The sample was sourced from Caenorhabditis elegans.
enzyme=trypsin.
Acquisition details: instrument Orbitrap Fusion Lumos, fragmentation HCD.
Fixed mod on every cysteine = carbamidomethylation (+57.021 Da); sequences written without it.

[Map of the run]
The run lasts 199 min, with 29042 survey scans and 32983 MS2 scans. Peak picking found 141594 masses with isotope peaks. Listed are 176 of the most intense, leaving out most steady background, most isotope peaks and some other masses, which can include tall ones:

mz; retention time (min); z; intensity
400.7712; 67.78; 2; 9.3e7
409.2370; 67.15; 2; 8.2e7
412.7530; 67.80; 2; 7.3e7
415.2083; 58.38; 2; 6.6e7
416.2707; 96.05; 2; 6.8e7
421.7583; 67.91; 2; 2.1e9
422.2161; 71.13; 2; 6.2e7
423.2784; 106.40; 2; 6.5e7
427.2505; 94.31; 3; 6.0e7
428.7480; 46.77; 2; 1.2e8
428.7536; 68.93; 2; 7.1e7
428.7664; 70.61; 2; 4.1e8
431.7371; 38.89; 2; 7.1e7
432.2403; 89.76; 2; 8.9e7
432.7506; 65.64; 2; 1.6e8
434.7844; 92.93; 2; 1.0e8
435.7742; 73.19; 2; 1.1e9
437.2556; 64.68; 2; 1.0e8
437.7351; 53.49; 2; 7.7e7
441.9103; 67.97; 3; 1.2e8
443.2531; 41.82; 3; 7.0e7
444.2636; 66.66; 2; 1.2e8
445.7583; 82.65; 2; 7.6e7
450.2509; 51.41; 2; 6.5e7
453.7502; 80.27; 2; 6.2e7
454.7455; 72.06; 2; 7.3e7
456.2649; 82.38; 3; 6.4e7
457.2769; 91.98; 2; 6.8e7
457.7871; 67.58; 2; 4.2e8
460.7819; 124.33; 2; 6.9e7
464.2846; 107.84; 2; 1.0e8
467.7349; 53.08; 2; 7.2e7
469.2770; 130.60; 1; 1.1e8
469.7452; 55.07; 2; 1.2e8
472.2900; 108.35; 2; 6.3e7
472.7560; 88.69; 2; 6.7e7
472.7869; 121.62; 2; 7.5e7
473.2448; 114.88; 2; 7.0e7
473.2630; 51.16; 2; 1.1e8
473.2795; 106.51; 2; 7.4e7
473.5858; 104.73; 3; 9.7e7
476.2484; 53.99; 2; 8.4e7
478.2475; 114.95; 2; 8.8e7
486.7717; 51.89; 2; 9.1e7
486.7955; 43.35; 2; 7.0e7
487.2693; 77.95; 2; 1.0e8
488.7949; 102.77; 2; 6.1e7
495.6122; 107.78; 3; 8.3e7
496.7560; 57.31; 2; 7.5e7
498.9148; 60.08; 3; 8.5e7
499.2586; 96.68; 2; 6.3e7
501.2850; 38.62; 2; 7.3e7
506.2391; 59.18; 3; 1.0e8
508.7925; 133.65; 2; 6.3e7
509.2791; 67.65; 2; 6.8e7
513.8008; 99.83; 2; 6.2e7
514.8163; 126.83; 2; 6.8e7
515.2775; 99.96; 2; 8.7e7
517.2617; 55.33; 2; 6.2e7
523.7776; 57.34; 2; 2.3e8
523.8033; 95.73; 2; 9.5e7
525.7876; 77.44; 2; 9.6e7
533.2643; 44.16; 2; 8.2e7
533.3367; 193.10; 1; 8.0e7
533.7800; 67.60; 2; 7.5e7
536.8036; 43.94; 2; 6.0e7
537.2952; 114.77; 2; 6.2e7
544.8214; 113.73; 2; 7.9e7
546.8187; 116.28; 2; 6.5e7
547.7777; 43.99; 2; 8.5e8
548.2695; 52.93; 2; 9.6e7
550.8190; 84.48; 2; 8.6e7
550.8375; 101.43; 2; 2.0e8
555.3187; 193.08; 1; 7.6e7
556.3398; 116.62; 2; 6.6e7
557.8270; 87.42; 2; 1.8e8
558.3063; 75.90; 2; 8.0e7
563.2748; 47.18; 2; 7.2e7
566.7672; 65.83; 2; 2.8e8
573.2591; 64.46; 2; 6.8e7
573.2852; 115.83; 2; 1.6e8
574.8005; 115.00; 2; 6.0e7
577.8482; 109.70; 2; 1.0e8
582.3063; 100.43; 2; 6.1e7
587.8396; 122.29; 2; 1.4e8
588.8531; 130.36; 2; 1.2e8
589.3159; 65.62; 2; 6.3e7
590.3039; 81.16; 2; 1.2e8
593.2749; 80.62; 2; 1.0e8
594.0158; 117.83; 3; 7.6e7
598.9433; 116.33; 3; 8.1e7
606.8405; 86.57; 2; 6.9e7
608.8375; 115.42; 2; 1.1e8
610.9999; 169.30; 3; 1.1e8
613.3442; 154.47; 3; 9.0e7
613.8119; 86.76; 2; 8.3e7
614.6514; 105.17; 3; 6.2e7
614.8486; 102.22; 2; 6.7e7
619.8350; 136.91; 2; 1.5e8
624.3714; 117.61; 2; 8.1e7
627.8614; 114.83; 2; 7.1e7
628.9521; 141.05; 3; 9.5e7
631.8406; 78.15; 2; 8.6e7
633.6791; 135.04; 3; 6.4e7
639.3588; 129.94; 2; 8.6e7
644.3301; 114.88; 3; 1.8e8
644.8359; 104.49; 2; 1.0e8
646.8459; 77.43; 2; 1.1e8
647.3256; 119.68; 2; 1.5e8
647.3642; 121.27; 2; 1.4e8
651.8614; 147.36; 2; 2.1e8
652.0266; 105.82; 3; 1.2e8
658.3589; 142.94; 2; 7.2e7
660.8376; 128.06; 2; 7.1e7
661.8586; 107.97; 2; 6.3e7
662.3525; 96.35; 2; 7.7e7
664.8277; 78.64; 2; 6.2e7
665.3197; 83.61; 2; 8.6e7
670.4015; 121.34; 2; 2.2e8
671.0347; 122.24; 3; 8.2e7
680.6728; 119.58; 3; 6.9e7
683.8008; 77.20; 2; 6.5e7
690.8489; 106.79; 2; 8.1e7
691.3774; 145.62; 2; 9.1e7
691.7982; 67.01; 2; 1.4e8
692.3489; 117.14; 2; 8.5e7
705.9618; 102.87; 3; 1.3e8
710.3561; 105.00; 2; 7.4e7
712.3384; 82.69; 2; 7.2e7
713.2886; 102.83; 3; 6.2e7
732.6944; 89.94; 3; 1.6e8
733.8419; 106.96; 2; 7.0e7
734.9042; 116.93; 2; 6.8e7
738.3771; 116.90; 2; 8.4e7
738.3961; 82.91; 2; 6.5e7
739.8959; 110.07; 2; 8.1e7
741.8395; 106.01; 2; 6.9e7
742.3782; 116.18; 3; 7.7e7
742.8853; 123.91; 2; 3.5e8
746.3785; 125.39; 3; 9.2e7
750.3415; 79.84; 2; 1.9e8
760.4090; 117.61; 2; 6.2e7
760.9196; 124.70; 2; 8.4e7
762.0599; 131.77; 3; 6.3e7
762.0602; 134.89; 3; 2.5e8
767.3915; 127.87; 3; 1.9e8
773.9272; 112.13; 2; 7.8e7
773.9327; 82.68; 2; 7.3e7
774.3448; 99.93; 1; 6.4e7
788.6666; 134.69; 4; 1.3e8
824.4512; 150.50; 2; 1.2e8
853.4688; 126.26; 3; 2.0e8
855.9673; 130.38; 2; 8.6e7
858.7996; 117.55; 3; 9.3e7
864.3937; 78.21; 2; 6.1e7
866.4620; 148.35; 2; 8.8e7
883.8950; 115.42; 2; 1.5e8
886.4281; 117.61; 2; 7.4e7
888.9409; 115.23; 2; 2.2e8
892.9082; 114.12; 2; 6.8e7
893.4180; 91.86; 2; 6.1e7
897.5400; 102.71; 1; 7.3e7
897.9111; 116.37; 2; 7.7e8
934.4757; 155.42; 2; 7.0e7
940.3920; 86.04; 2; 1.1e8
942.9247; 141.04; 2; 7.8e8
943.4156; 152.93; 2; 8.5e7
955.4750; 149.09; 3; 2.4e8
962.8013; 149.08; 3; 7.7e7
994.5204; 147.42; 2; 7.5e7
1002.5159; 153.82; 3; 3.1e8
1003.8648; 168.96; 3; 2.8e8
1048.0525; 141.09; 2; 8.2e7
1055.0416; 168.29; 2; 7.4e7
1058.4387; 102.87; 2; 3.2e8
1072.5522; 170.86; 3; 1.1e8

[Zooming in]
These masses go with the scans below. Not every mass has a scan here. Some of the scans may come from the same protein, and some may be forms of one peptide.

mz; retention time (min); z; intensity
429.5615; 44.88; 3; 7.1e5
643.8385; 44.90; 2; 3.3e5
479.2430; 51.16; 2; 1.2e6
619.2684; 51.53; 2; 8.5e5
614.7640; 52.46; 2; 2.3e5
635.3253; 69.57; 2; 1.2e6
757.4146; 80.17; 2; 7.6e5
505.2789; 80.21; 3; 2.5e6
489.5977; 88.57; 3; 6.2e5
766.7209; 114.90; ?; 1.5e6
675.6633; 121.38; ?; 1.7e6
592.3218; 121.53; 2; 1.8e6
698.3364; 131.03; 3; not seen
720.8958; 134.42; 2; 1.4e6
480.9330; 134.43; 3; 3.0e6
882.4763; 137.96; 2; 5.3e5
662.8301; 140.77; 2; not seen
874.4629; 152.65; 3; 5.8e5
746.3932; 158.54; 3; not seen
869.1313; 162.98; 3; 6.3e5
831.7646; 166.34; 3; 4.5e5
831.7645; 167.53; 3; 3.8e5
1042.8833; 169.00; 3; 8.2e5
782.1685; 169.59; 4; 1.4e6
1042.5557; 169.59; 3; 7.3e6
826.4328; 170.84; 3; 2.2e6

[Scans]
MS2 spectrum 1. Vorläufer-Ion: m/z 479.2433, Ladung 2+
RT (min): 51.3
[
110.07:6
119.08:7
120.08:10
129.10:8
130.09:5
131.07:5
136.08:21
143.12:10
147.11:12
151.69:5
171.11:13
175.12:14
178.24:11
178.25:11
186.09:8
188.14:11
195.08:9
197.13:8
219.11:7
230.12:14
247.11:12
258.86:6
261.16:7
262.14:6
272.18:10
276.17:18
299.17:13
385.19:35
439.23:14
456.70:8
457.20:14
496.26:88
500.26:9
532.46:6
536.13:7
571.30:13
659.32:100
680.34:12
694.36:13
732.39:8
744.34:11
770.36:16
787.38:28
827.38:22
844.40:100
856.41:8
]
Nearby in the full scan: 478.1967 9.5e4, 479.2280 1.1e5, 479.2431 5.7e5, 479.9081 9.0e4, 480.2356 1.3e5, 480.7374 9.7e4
Peaks accounted for: 175.12 y1, 276.17 y2, 439.23 y3, 496.26 y4, 659.32 y5, 787.38 y6, 844.40 y7, 171.11 b2, 299.17 b3, 770.36 y6-NH3, 385.19 y6-H2O^2, 827.38 y7-NH3, 143.12 a2, 186.09 int GQ, 136.08 Imm-Y
Candidates, best first:
1. LGQYGYTR (99%)
Source protein: Purple acid phosphatase (CELE_Y105C5B.15, Q9U309)

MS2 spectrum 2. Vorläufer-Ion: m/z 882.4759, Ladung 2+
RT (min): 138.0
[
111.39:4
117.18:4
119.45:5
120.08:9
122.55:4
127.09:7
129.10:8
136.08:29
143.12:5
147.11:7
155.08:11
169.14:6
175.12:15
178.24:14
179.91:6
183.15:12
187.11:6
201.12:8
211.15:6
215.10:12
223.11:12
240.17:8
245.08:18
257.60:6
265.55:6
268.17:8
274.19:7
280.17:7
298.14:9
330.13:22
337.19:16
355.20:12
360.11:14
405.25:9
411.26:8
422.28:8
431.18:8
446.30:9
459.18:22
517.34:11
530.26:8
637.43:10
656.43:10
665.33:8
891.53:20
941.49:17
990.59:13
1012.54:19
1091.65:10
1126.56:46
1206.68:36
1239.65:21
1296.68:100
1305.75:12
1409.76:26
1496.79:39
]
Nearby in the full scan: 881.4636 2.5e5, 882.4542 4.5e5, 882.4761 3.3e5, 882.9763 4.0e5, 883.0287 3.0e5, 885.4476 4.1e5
Peaks accounted for: 175.12 y1, 941.49 y7, 1126.56 y9, 1239.65 y10, 1296.68 y11, 1409.76 y12, 1496.79 y13, 155.08 b2, 268.17 b3, 355.20 b4, 337.19 b4-H2O, 127.09 a2, 240.17 a3, 183.15 int PI-CO, 201.12 int IS, 211.15 int PI, 411.26 int PISI, 120.08 Imm-F, 136.08 Imm-Y
Candidates, best first:
1. GPISIGLNANTLQFYR (99%)
Source protein: Cathepsin F (tag-196, O16454)

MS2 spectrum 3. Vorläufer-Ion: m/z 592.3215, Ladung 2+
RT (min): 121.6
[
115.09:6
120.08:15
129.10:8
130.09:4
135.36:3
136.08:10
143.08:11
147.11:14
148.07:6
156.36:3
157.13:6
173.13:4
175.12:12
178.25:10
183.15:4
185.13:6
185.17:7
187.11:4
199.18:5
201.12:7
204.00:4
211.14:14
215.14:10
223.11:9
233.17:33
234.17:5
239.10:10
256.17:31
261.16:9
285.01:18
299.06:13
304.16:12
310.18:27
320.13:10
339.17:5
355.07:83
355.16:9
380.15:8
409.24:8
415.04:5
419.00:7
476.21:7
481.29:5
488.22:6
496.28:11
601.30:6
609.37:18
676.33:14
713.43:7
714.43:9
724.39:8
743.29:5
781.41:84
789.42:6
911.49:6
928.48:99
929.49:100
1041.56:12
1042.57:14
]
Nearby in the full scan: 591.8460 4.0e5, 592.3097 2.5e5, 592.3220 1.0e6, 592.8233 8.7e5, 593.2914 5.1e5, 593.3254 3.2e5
Peaks accounted for: 147.11 y1, 310.18 y2, 409.24 y3, 496.28 y4, 609.37 y5, 724.39 y6, 781.41 y7, 928.48 y8, 1041.56 y9, 143.08 b2, 256.17 b3, 129.10 y1-H2O, 130.09 y1-NH3, 115.09 a2, 157.13 int AI-CO, 173.13 int LS-CO, 185.13 int AI, 187.11 int SV, 201.12 int LS, 233.17 int IF-CO, 261.16 int IF, 320.13 int FGD, 120.08 Imm-F, 136.08 Imm-Y, 929.49 y8+i
Candidates, best first:
1. AAIFGDLSVYK (99%)
Source protein: Purple acid phosphatase (CELE_Y105C5B.15, Q9U309)

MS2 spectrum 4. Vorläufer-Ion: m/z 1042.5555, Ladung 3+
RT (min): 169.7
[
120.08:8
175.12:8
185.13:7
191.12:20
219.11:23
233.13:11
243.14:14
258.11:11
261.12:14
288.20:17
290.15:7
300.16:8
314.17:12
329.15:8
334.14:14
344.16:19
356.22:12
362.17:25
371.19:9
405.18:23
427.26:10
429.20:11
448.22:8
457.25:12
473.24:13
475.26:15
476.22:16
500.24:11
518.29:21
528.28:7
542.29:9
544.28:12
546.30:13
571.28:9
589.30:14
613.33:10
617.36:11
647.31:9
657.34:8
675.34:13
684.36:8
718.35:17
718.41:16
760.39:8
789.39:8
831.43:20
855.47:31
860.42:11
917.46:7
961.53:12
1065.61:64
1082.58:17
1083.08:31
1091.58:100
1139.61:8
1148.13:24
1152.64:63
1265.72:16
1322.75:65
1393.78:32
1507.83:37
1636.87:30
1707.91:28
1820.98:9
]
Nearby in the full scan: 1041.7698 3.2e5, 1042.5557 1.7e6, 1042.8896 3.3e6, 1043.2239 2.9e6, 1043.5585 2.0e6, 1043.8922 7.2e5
Peaks accounted for: 175.12 y1, 288.20 y2, 518.29 y4, 617.36 y5, 718.41 y6, 855.47 y7, 1065.61 y9, 1152.64 y10, 1265.72 y11, 1322.75 y12, 1393.78 y13, 1507.83 y14, 1636.87 y15, 1707.91 y16, 961.53 y18^2, 1091.58 y20^2, 1148.13 y21^2, 219.11 b2, 290.15 b3, 405.18 b4, 476.22 b5, 589.30 b6, 718.35 b7, 831.43 b8, 1082.58 y20-H2O^2, 1083.08 y20-NH3^2, 1139.61 y21-NH3^2, 191.12 a2, 448.22 a5, 185.13 int AL, 233.13 int PY-CO, 243.14 int LE, 258.11 int ADA, 261.12 int PY, 300.16 int DAL, 314.17 int ALE, 334.14 int FAD, 344.16 int PYT-H2O, 356.22 int LEL, 362.17 int PYT, 371.19 int ADAL, 427.26 int ALEL, 429.20 int DALE, 475.26 int IPYT, 546.30 int PYTLA, 675.34 int PYTLAE, 120.08 Imm-F
Candidates, best first:
1. AFADALELIPYTLAENAGLSPIHTVTELR (99%)
Source protein: T-complex protein 1 subunit delta (cct-4, P47208)

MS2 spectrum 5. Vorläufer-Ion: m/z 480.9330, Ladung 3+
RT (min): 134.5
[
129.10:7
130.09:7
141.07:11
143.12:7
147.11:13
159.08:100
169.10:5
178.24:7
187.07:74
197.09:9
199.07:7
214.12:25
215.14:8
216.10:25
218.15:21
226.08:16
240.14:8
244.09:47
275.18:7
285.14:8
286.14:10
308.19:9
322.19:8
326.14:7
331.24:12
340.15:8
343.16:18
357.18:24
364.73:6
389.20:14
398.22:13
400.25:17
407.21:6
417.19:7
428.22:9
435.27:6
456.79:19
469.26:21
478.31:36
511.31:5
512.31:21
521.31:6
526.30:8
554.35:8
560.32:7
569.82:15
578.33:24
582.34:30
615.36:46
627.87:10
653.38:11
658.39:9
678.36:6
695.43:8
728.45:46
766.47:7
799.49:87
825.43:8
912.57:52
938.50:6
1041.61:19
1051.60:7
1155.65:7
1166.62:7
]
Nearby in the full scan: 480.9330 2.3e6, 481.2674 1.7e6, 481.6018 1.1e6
Peaks accounted for: 147.11 y1, 218.15 y2, 331.24 y3, 478.31 y4, 615.36 y5, 308.19 y5^2, 728.45 y6, 364.73 y6^2, 799.49 y7, 400.25 y7^2, 912.57 y8, 456.79 y8^2, 1041.61 y9, 521.31 y9^2, 1155.65 y10, 578.33 y10^2, 627.87 y11^2, 187.07 b2, 286.14 b3, 129.10 y1-H2O, 130.09 y1-NH3, 512.31 y9-H2O^2, 569.82 y10-NH3^2, 159.08 a2, 214.12 int VN, 216.10 int NE-CO, 226.08 int NE-H2O, 244.09 int NE, 285.14 int HF, 322.19 int ALH, 343.16 int VNE, 357.18 int NEL, 398.22 int LHF, 428.22 int NELA, 435.27 int LALH, 469.26 int ALHF, 511.31 int LHFL
Candidates, best first:
1. DAVNELALHFLAK (99%)
Source protein: T-complex protein 1 subunit delta (cct-4, P47208)

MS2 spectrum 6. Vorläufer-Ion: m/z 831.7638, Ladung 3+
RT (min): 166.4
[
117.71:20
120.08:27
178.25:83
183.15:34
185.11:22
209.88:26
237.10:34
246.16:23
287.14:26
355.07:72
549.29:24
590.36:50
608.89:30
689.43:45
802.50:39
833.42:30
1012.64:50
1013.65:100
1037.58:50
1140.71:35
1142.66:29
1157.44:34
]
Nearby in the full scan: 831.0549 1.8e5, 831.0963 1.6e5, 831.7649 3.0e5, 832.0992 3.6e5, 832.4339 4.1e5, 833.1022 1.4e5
Peaks accounted for: 590.36 y6, 689.43 y7, 802.50 y8, 1012.64 y10, 1140.71 y11
Candidates, best first:
1. GYVTDM[Oxidation]VEEDVVQPLLVTASAIK (60%)
2. other (40%)
Source protein: T-complex protein 1 subunit delta (cct-4, P47208), if the peptide is right

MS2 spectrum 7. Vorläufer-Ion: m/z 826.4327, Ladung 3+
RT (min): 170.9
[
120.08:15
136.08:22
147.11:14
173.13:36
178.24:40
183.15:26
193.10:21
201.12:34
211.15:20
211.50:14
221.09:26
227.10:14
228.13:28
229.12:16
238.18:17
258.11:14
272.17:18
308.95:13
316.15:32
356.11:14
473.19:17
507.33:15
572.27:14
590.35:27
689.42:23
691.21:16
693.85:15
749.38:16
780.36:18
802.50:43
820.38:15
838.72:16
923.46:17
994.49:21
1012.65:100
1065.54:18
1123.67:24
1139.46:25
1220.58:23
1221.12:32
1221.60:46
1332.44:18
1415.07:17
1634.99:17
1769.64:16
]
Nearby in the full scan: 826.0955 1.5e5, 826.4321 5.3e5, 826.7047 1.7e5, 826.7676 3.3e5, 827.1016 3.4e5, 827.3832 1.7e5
Peaks accounted for: 147.11 y1, 590.35 y6, 689.42 y7, 802.50 y8, 1012.65 y10, 221.09 b2, 1139.46 b10, 201.12 y4-NH3^2, 1123.67 y11-NH3, 193.10 a2, 316.15 int VTD, 136.08 Imm-Y
Candidates, best first:
1. GYVTDMVEEDVVQPLLVTASAIK (90%)
Source protein: T-complex protein 1 subunit delta (cct-4, P47208)

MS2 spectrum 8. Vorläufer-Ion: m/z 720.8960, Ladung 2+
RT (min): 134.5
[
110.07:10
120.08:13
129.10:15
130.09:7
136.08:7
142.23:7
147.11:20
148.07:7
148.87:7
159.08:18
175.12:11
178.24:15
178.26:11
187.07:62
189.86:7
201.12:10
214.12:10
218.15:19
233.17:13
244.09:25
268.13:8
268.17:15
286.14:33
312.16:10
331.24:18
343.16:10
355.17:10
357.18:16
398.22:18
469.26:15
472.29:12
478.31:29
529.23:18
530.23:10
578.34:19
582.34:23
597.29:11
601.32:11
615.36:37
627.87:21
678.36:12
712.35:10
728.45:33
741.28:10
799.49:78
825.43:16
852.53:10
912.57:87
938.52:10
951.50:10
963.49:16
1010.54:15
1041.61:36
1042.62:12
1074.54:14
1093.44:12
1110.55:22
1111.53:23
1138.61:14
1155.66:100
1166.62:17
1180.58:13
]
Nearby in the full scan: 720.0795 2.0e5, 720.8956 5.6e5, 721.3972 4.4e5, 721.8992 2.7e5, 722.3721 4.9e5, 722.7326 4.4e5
Same neutral mass as scan 5, in a different charge state and at about the same time. Recurring here: that scan's y5, y6, y7, y8, y9, y10, y10^2 and y11^2.
Peaks accounted for: 147.11 y1, 218.15 y2, 331.24 y3, 478.31 y4, 615.36 y5, 728.45 y6, 799.49 y7, 912.57 y8, 1041.61 y9, 1155.66 y10, 578.34 y10^2, 627.87 y11^2, 187.07 b2, 286.14 b3, 529.23 b5, 963.49 b9, 1110.55 b10, 129.10 y1-H2O, 130.09 y1-NH3, 201.12 y2-NH3, 1138.61 y10-NH3, 268.13 b3-H2O, 159.08 a2, 214.12 int VN, 244.09 int NE, 343.16 int VNE, 357.18 int NEL, 398.22 int LHF, 469.26 int ALHF, 110.07 Imm-H, 120.08 Imm-F
Candidates, best first:
1. DAVNELALHFLAK (99%)
Source protein: T-complex protein 1 subunit delta (cct-4, P47208)

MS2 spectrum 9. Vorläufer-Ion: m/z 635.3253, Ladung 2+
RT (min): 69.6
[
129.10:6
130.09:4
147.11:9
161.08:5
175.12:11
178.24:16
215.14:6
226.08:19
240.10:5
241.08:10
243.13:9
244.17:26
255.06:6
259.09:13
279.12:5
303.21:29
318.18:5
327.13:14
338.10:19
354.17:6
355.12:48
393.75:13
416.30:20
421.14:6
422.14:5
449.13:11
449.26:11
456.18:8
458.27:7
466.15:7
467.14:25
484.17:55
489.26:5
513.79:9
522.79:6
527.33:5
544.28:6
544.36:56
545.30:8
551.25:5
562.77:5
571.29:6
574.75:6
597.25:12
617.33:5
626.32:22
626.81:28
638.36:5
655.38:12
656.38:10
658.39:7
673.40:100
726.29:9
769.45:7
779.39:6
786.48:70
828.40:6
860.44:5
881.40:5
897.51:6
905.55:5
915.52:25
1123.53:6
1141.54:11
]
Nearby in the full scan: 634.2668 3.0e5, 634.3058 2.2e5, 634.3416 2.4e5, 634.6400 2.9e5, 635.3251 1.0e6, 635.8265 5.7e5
Peaks accounted for: 147.11 y1, 303.21 y2, 416.30 y3, 544.36 y4, 673.40 y5, 786.48 y6, 393.75 y6^2, 915.52 y7, 458.27 y7^2, 522.79 y8^2, 226.08 b2, 355.12 b3, 484.17 b4, 597.25 b5, 726.29 b6, 1123.53 b9, 129.10 y1-H2O, 130.09 y1-NH3, 527.33 y4-NH3, 655.38 y5-H2O, 656.38 y5-NH3, 769.45 y6-NH3, 897.51 y7-H2O, 449.26 y7-H2O^2, 513.79 y8-H2O^2, 571.29 y9-NH3^2, 338.10 b3-NH3, 466.15 b4-H2O, 467.14 b4-NH3, 327.13 a3, 626.32 precursor-H2O^2, 626.81 precursor-NH3^2, 215.14 int EL-CO, 241.08 int EE-H2O, 243.13 int EL, 259.09 int EE
Candidates, best first:
1. [Gln->pyro-Glu]-QNEELEQIRK (99%)
Source protein: Troponin T (mup-2, Q27371)

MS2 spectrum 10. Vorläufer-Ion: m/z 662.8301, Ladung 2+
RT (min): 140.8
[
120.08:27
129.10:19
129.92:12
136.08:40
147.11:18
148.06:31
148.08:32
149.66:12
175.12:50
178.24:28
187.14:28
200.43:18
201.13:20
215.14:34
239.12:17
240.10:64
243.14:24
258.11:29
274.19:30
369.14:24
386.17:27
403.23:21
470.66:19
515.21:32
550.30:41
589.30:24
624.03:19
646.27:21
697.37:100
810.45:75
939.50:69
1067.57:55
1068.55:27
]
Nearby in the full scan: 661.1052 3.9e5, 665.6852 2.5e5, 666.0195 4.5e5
Peaks accounted for: 175.12 y1, 274.19 y2, 403.23 y3, 550.30 y4, 697.37 y5, 810.45 y6, 939.50 y7, 1067.57 y8, 258.11 b2, 386.17 b3, 515.21 b4, 589.30 y9-H2O^2, 240.10 b2-H2O, 369.14 b3-NH3, 215.14 int EL-CO, 243.14 int EL, 120.08 Imm-F
Candidates, best first:
1. [Acetyl]-SQQELFFEVR (99%)
Source protein: RNA polymerase II transcription factor SIII p18 subunit (elb-1, G5ECR7)

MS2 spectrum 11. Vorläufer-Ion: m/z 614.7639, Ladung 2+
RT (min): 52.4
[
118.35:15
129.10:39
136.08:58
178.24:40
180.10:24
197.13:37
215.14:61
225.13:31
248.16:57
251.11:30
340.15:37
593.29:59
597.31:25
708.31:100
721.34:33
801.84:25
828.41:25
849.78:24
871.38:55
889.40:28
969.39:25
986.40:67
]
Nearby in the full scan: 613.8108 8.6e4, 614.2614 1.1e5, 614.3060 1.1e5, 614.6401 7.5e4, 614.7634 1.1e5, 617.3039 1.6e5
Peaks accounted for: 248.16 y2, 593.29 y5, 708.31 y6, 871.38 y7, 986.40 y8, 129.10 y1-H2O, 225.13 b2-H2O, 340.15 b3-H2O, 215.14 a2, 136.08 Imm-Y
Candidates, best first:
1. ELDYDETDTK (99%)
Source protein: Nose resistant to fluoxetine protein 6 (nrf-6, Q09225)

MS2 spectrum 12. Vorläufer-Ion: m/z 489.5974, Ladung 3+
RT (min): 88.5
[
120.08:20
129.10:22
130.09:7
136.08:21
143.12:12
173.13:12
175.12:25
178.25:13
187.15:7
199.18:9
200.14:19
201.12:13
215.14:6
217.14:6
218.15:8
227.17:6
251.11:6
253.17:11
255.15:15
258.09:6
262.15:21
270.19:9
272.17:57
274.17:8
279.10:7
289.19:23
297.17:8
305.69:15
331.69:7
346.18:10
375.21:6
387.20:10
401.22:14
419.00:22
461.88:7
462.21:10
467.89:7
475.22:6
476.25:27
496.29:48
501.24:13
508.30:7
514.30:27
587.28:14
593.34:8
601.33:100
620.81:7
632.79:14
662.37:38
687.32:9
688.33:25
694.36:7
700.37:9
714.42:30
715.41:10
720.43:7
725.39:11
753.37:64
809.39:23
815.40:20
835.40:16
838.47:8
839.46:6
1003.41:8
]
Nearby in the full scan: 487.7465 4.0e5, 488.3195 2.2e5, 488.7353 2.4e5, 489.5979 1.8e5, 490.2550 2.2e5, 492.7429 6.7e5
Peaks accounted for: nothing assigned
Candidates, best first: none found

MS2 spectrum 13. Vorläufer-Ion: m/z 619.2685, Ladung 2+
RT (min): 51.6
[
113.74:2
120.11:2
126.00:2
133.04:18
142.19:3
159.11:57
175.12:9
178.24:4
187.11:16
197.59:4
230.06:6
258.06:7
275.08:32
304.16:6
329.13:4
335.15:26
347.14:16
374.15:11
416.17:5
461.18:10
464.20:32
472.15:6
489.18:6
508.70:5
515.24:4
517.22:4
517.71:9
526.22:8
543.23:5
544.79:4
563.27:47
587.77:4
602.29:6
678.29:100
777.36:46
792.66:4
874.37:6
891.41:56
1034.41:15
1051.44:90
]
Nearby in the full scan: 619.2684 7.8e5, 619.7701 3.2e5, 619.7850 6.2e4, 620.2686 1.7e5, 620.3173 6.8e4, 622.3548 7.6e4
Peaks accounted for: 175.12 y1, 335.15 y2, 464.20 y3, 563.27 y4, 678.29 y5, 777.36 y6, 891.41 y7, 1051.44 y8, 526.22 y8^2, 187.11 b2, 347.14 b3, 461.18 b4, 1034.41 y8-NH3, 517.22 y8-H2O^2, 517.71 y8-NH3^2, 329.13 b3-H2O, 543.23 b5-NH3, 159.11 a2, 275.08 int CN, 374.15 int VCN, 489.18 int CNVD, 133.04 Imm-C(cam)
Candidates, best first:
1. SVCNVDVECR (99%)
Source protein: Nose resistant to fluoxetine protein 6 (nrf-6, Q09225)

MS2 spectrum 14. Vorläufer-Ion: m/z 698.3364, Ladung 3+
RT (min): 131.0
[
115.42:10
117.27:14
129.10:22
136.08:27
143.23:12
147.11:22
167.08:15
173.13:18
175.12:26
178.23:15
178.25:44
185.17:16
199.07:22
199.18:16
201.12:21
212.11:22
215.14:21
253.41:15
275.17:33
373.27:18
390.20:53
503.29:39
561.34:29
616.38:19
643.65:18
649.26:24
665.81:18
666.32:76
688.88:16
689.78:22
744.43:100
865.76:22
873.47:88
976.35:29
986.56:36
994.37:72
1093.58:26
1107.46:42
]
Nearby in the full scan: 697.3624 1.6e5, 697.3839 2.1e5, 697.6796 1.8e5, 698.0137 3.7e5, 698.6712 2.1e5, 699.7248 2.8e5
Peaks accounted for: 147.11 y1, 275.17 y2, 390.20 y3, 503.29 y4, 744.43 y7, 873.47 y8, 986.56 y9, 649.26 b6, 994.37 b9, 1107.46 b10, 129.10 y1-H2O, 173.13 int TV-CO, 201.12 int TV
Candidates, best first:
1. M[Oxidation]GDTVEESELIEGALIDQK (99%)
Source protein: T-complex protein 1 subunit delta (cct-4, P47208)

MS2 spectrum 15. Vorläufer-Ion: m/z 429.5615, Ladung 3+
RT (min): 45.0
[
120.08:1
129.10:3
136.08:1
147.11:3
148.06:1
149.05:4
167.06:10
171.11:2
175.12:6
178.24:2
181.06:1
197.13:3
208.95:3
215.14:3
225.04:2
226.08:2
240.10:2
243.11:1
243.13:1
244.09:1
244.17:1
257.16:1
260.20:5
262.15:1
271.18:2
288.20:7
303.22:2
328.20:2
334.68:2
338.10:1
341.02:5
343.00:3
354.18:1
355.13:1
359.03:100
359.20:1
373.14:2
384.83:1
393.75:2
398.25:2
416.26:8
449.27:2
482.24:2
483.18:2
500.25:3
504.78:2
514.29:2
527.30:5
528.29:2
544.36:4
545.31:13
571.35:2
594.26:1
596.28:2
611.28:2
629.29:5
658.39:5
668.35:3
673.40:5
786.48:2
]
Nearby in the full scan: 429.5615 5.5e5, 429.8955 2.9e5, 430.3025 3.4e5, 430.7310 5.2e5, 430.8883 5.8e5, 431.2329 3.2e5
Peaks accounted for: 175.12 y1, 288.20 y2, 416.26 y3, 545.31 y4, 658.39 y5, 257.16 b2, 500.25 b4, 629.29 b5, 271.18 y2-NH3, 398.25 y3-H2O, 527.30 y4-H2O, 354.18 b3-NH3, 482.24 b4-H2O, 611.28 b5-H2O, 373.14 int NEE
Candidates, best first:
1. KQNEELEQIR (99%)
Source protein: Troponin T (mup-2, Q27371)

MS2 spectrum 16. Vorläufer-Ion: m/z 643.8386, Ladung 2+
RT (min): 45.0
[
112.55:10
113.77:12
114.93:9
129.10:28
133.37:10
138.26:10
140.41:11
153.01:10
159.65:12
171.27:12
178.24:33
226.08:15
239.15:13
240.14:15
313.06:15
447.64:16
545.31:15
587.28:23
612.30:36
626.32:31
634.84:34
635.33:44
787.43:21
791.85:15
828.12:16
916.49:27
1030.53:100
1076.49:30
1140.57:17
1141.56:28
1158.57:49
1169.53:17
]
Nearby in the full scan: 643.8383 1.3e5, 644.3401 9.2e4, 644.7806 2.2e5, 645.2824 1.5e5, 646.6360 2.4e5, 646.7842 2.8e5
Peaks accounted for: 545.31 y4, 787.43 y6, 916.49 y7, 1030.53 y8, 1158.57 y9, 1140.57 y9-H2O, 1141.56 y9-NH3, 239.15 b2-H2O, 240.14 b2-NH3, 634.84 precursor-H2O^2, 635.33 precursor-NH3^2
Candidates, best first:
1. KQNEELEQIR (99%)
Source protein: Troponin T (mup-2, Q27371)

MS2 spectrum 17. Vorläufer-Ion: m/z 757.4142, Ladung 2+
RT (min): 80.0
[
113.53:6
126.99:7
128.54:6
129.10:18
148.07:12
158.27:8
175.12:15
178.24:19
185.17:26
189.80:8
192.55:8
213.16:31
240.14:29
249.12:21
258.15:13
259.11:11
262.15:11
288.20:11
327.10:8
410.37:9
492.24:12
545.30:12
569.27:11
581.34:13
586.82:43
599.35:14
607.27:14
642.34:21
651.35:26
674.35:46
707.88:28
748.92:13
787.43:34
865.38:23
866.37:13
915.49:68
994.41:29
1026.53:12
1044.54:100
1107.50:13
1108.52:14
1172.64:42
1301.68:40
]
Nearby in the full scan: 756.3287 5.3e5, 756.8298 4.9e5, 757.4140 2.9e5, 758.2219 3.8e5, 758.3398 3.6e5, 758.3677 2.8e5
Peaks accounted for: 175.12 y1, 288.20 y2, 545.30 y4, 674.35 y5, 787.43 y6, 915.49 y7, 1044.54 y8, 1172.64 y9, 586.82 y9^2, 1301.68 y10, 651.35 y10^2, 707.88 y11^2, 213.16 b2, 599.35 b5, 1026.53 y8-H2O, 642.34 y10-H2O^2, 581.34 b5-H2O, 185.17 a2, 240.14 int EK-H2O, 258.15 int EK
Candidates, best first:
1. VLEKEQIEQELR (99%)
Source protein: Troponin T (mup-2, Q27371)

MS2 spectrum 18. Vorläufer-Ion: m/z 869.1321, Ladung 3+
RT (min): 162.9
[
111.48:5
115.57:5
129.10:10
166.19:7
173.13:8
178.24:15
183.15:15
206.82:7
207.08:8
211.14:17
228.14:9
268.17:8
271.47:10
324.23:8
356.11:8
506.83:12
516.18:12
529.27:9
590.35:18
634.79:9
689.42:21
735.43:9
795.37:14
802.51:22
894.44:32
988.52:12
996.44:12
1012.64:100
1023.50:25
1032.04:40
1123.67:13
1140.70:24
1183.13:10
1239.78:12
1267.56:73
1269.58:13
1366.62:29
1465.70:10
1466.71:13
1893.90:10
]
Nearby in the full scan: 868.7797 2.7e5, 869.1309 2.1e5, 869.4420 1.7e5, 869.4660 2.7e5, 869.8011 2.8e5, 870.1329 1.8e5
Against scan 7, the neutral mass is about 128.10 Da heavier. The peaks in common include scan 7's y6, y7, y8 and y10. Moved by the same mass: scan 7's b10 to 1267.56 (b11 here).
Peaks accounted for: 590.35 y6, 689.42 y7, 802.51 y8, 1012.64 y10, 506.83 y10^2, 1140.70 y11, 1239.78 y12, 795.37 b7, 894.44 b8, 1023.50 b9, 1267.56 b11, 1366.62 b12, 1465.70 b13, 129.10 y1-H2O, 1123.67 y11-NH3, 183.15 int PL-CO, 211.14 int PL, 228.14 int VQ, 324.23 int PLL
Candidates, best first:
1. KGYVTDMVEEDVVQPLLVTASAIK (90%)
Source protein: T-complex protein 1 subunit delta (cct-4, P47208)

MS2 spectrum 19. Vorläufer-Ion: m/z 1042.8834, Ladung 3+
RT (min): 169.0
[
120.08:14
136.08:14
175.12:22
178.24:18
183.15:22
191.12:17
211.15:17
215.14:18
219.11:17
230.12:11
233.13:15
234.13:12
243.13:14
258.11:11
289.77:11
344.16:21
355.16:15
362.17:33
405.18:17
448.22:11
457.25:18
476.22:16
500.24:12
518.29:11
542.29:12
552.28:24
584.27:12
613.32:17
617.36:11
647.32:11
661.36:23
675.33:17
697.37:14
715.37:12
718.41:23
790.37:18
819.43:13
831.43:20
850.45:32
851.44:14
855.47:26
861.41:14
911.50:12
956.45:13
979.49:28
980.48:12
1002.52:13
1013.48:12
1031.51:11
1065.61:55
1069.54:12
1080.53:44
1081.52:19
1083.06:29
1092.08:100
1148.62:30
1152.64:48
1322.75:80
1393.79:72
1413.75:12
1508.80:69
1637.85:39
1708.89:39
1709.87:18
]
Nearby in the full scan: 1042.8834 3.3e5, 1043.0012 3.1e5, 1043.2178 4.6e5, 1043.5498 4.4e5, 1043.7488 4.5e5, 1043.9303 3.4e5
Against scan 4, this peptide measures about 0.98 Da heavier. The peaks in common include that scan's y4, y5, y6, y7, y9, y10, y12 and y13. Shifted by that mass, divided by the ion's charge: scan 4's y14 to 1508.80, y15 to 1637.85, y16 to 1708.89, y20^2 to 1092.08, y21^2 to 1148.62.
Peaks accounted for: 175.12 y1, 518.29 y4, 617.36 y5, 718.41 y6, 855.47 y7, 1065.61 y9, 1152.64 y10, 1322.75 y12, 1393.79 y13, 1508.80 y14, 1637.85 y15, 819.43 y15^2, 1708.89 y16, 911.50 y17^2, 1092.08 y20^2, 1148.62 y21^2, 219.11 b2, 405.18 b4, 476.22 b5, 831.43 b8, 1083.06 y20-H2O^2, 191.12 a2, 448.22 a5, 183.15 int IP-CO, 211.15 int IP, 215.14 int TL, 258.11 int ADA, 344.16 int PYT-H2O, 362.17 int PYT, 120.08 Imm-F, 136.08 Imm-Y
Candidates, best first:
1. AFADALELIPYTLAEN[Deamidated]AGLSPIHTVTELR (99%)
Source protein: T-complex protein 1 subunit delta (cct-4, P47208)

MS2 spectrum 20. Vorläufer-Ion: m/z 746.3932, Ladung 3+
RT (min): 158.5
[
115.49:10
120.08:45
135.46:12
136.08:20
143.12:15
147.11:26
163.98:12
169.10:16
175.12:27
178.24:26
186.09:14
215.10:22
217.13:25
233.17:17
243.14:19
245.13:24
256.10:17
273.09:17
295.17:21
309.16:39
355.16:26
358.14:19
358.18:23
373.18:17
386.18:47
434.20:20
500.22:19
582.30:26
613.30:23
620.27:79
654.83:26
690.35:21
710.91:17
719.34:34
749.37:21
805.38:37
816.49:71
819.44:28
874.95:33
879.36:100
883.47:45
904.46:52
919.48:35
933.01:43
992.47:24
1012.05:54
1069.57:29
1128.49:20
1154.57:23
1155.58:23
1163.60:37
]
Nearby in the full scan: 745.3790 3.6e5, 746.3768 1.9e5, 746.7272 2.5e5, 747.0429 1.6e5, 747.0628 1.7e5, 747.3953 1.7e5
Peaks accounted for: 147.11 y1, 816.49 y8, 819.44 y16^2, 883.47 y17^2, 933.01 y18^2, 1012.05 y20^2, 1069.57 y21^2, 215.10 b2, 373.18 b4, 874.95 y17-NH3^2, 355.16 b4-H2O
Candidates, best first:
1. VDSAVQSALEGQTLASLLEGVK with a sodium ion in place of a proton (+21.982 Da); the site is not settled (40%)
2. other (60%)
Source protein: ATP synthase-coupling factor 6, mitochondrial (atp-4, O16517), if the peptide is right

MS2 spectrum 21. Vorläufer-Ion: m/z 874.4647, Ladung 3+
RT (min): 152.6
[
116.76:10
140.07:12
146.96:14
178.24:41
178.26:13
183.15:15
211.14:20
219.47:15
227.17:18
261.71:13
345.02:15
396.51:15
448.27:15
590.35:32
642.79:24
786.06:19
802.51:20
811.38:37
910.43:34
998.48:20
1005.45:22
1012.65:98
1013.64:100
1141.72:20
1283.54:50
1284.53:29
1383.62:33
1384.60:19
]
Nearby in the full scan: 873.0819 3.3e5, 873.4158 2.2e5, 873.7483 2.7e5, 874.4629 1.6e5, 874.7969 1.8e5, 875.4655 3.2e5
Against scan 18, this peptide measures about 16.00 Da heavier. Shared peaks include that scan's y6, y8 and y10. Moved by the same mass: scan 18's b7 to 811.38, b8 to 910.43, b11 to 1283.54.
Peaks accounted for: 590.35 y6, 802.51 y8, 1012.65 y10, 811.38 b7, 910.43 b8, 1283.54 b11, 1013.64 y10+i
Candidates, best first:
1. KGYVTDM[Oxidation]VEEDVVQPLLVTASAIK (90%)
Source protein: T-complex protein 1 subunit delta (cct-4, P47208)

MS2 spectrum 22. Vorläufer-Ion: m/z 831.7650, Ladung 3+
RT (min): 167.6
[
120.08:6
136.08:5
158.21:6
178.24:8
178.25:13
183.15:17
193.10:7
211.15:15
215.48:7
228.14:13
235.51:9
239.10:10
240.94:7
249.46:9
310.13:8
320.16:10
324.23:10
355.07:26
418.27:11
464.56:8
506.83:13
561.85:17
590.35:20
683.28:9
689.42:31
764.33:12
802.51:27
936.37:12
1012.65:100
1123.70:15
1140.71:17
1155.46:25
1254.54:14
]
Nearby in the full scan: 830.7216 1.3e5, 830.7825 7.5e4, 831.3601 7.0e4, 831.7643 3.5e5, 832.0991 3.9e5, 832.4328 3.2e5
Relative to scan 7, this peptide measures about 16.00 Da heavier. Shared peaks include scan 7's y6, y7, y8 and y10. Moved by the same mass: scan 7's b10 to 1155.46.
Peaks accounted for: 418.27 y4, 590.35 y6, 689.42 y7, 802.51 y8, 1012.65 y10, 506.83 y10^2, 1140.71 y11, 320.16 b3, 683.28 b6, 1155.46 b10, 1254.54 b11, 561.85 y11-H2O^2, 764.33 b7-H2O, 193.10 a2, 183.15 int PL-CO, 211.15 int PL, 228.14 int VQ, 324.23 int PLL, 136.08 Imm-Y
Candidates, best first:
1. GYVTDM[Oxidation]VEEDVVQPLLVTASAIK (90%)
Source protein: T-complex protein 1 subunit delta (cct-4, P47208)

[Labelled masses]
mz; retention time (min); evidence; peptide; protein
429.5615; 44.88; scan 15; KQNEELEQIR; mup-2
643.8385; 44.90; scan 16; KQNEELEQIR; mup-2
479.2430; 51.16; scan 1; LGQYGYTR; Purple acid phosphatase (Q9U309)
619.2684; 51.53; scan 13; SVCNVDVECR; nrf-6
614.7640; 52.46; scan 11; ELDYDETDTK; nrf-6
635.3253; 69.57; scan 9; [Gln->pyro-Glu]-QNEELEQIRK; mup-2
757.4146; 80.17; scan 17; VLEKEQIEQELR; mup-2
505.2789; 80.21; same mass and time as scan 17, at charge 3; VLEKEQIEQELR; mup-2
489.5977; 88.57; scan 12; no label; -
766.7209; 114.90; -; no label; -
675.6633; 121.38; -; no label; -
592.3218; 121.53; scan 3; AAIFGDLSVYK; Purple acid phosphatase (Q9U309)
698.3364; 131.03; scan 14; M[Oxidation]GDTVEESELIEGALIDQK; cct-4
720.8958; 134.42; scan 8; DAVNELALHFLAK; cct-4
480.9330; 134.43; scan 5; DAVNELALHFLAK; cct-4
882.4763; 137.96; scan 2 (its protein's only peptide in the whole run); GPISIGLNANTLQFYR; tag-196 (rests on one peptide)
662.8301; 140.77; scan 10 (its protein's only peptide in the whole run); [Acetyl]-SQQELFFEVR; elb-1 (rests on one peptide)
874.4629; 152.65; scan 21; KGYVTDM[Oxidation]VEEDVVQPLLVTASAIK; cct-4
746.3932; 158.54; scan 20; VDSAVQSALEGQTLASLLEGVK with a sodium ion in place of a proton (+21.982 Da); the site is not settled (only a guess); atp-4, if the peptide is right
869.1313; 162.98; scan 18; KGYVTDMVEEDVVQPLLVTASAIK; cct-4
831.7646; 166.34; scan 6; GYVTDM[Oxidation]VEEDVVQPLLVTASAIK (uncertain); cct-4, if the peptide is right
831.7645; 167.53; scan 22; GYVTDM[Oxidation]VEEDVVQPLLVTASAIK; cct-4
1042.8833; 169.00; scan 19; AFADALELIPYTLAEN[Deamidated]AGLSPIHTVTELR; cct-4
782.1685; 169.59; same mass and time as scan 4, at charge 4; AFADALELIPYTLAENAGLSPIHTVTELR; cct-4
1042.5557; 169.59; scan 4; AFADALELIPYTLAENAGLSPIHTVTELR; cct-4
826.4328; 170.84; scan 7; GYVTDMVEEDVVQPLLVTASAIK; cct-4

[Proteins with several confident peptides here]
- Scans 1 and 3: 2 peptides of Purple acid phosphatase (CELE_Y105C5B.15, Q9U309). These scans cover residues 126-136 and 378-385 of its 417 residues.
- Scans 4, 5, 7, 8, 14, 18, 19, 21 and 22: 5 peptides of T-complex protein 1 subunit delta (cct-4, P47208). These scans cover residues 213-231, 307-319, 453-481 and 497-520 of its 540 residues. Scan 6 may belong here too.
- Scans 9, 15, 16 and 17: 3 peptides of Troponin T (mup-2, Q27371). These scans cover residues 90-101 and 345-355 of its 405 residues.
- Scans 11 and 13: 2 peptides of Nose resistant to fluoxetine protein 6 (nrf-6, Q09225). These scans cover residues 37-46 and 284-293 of its 822 residues.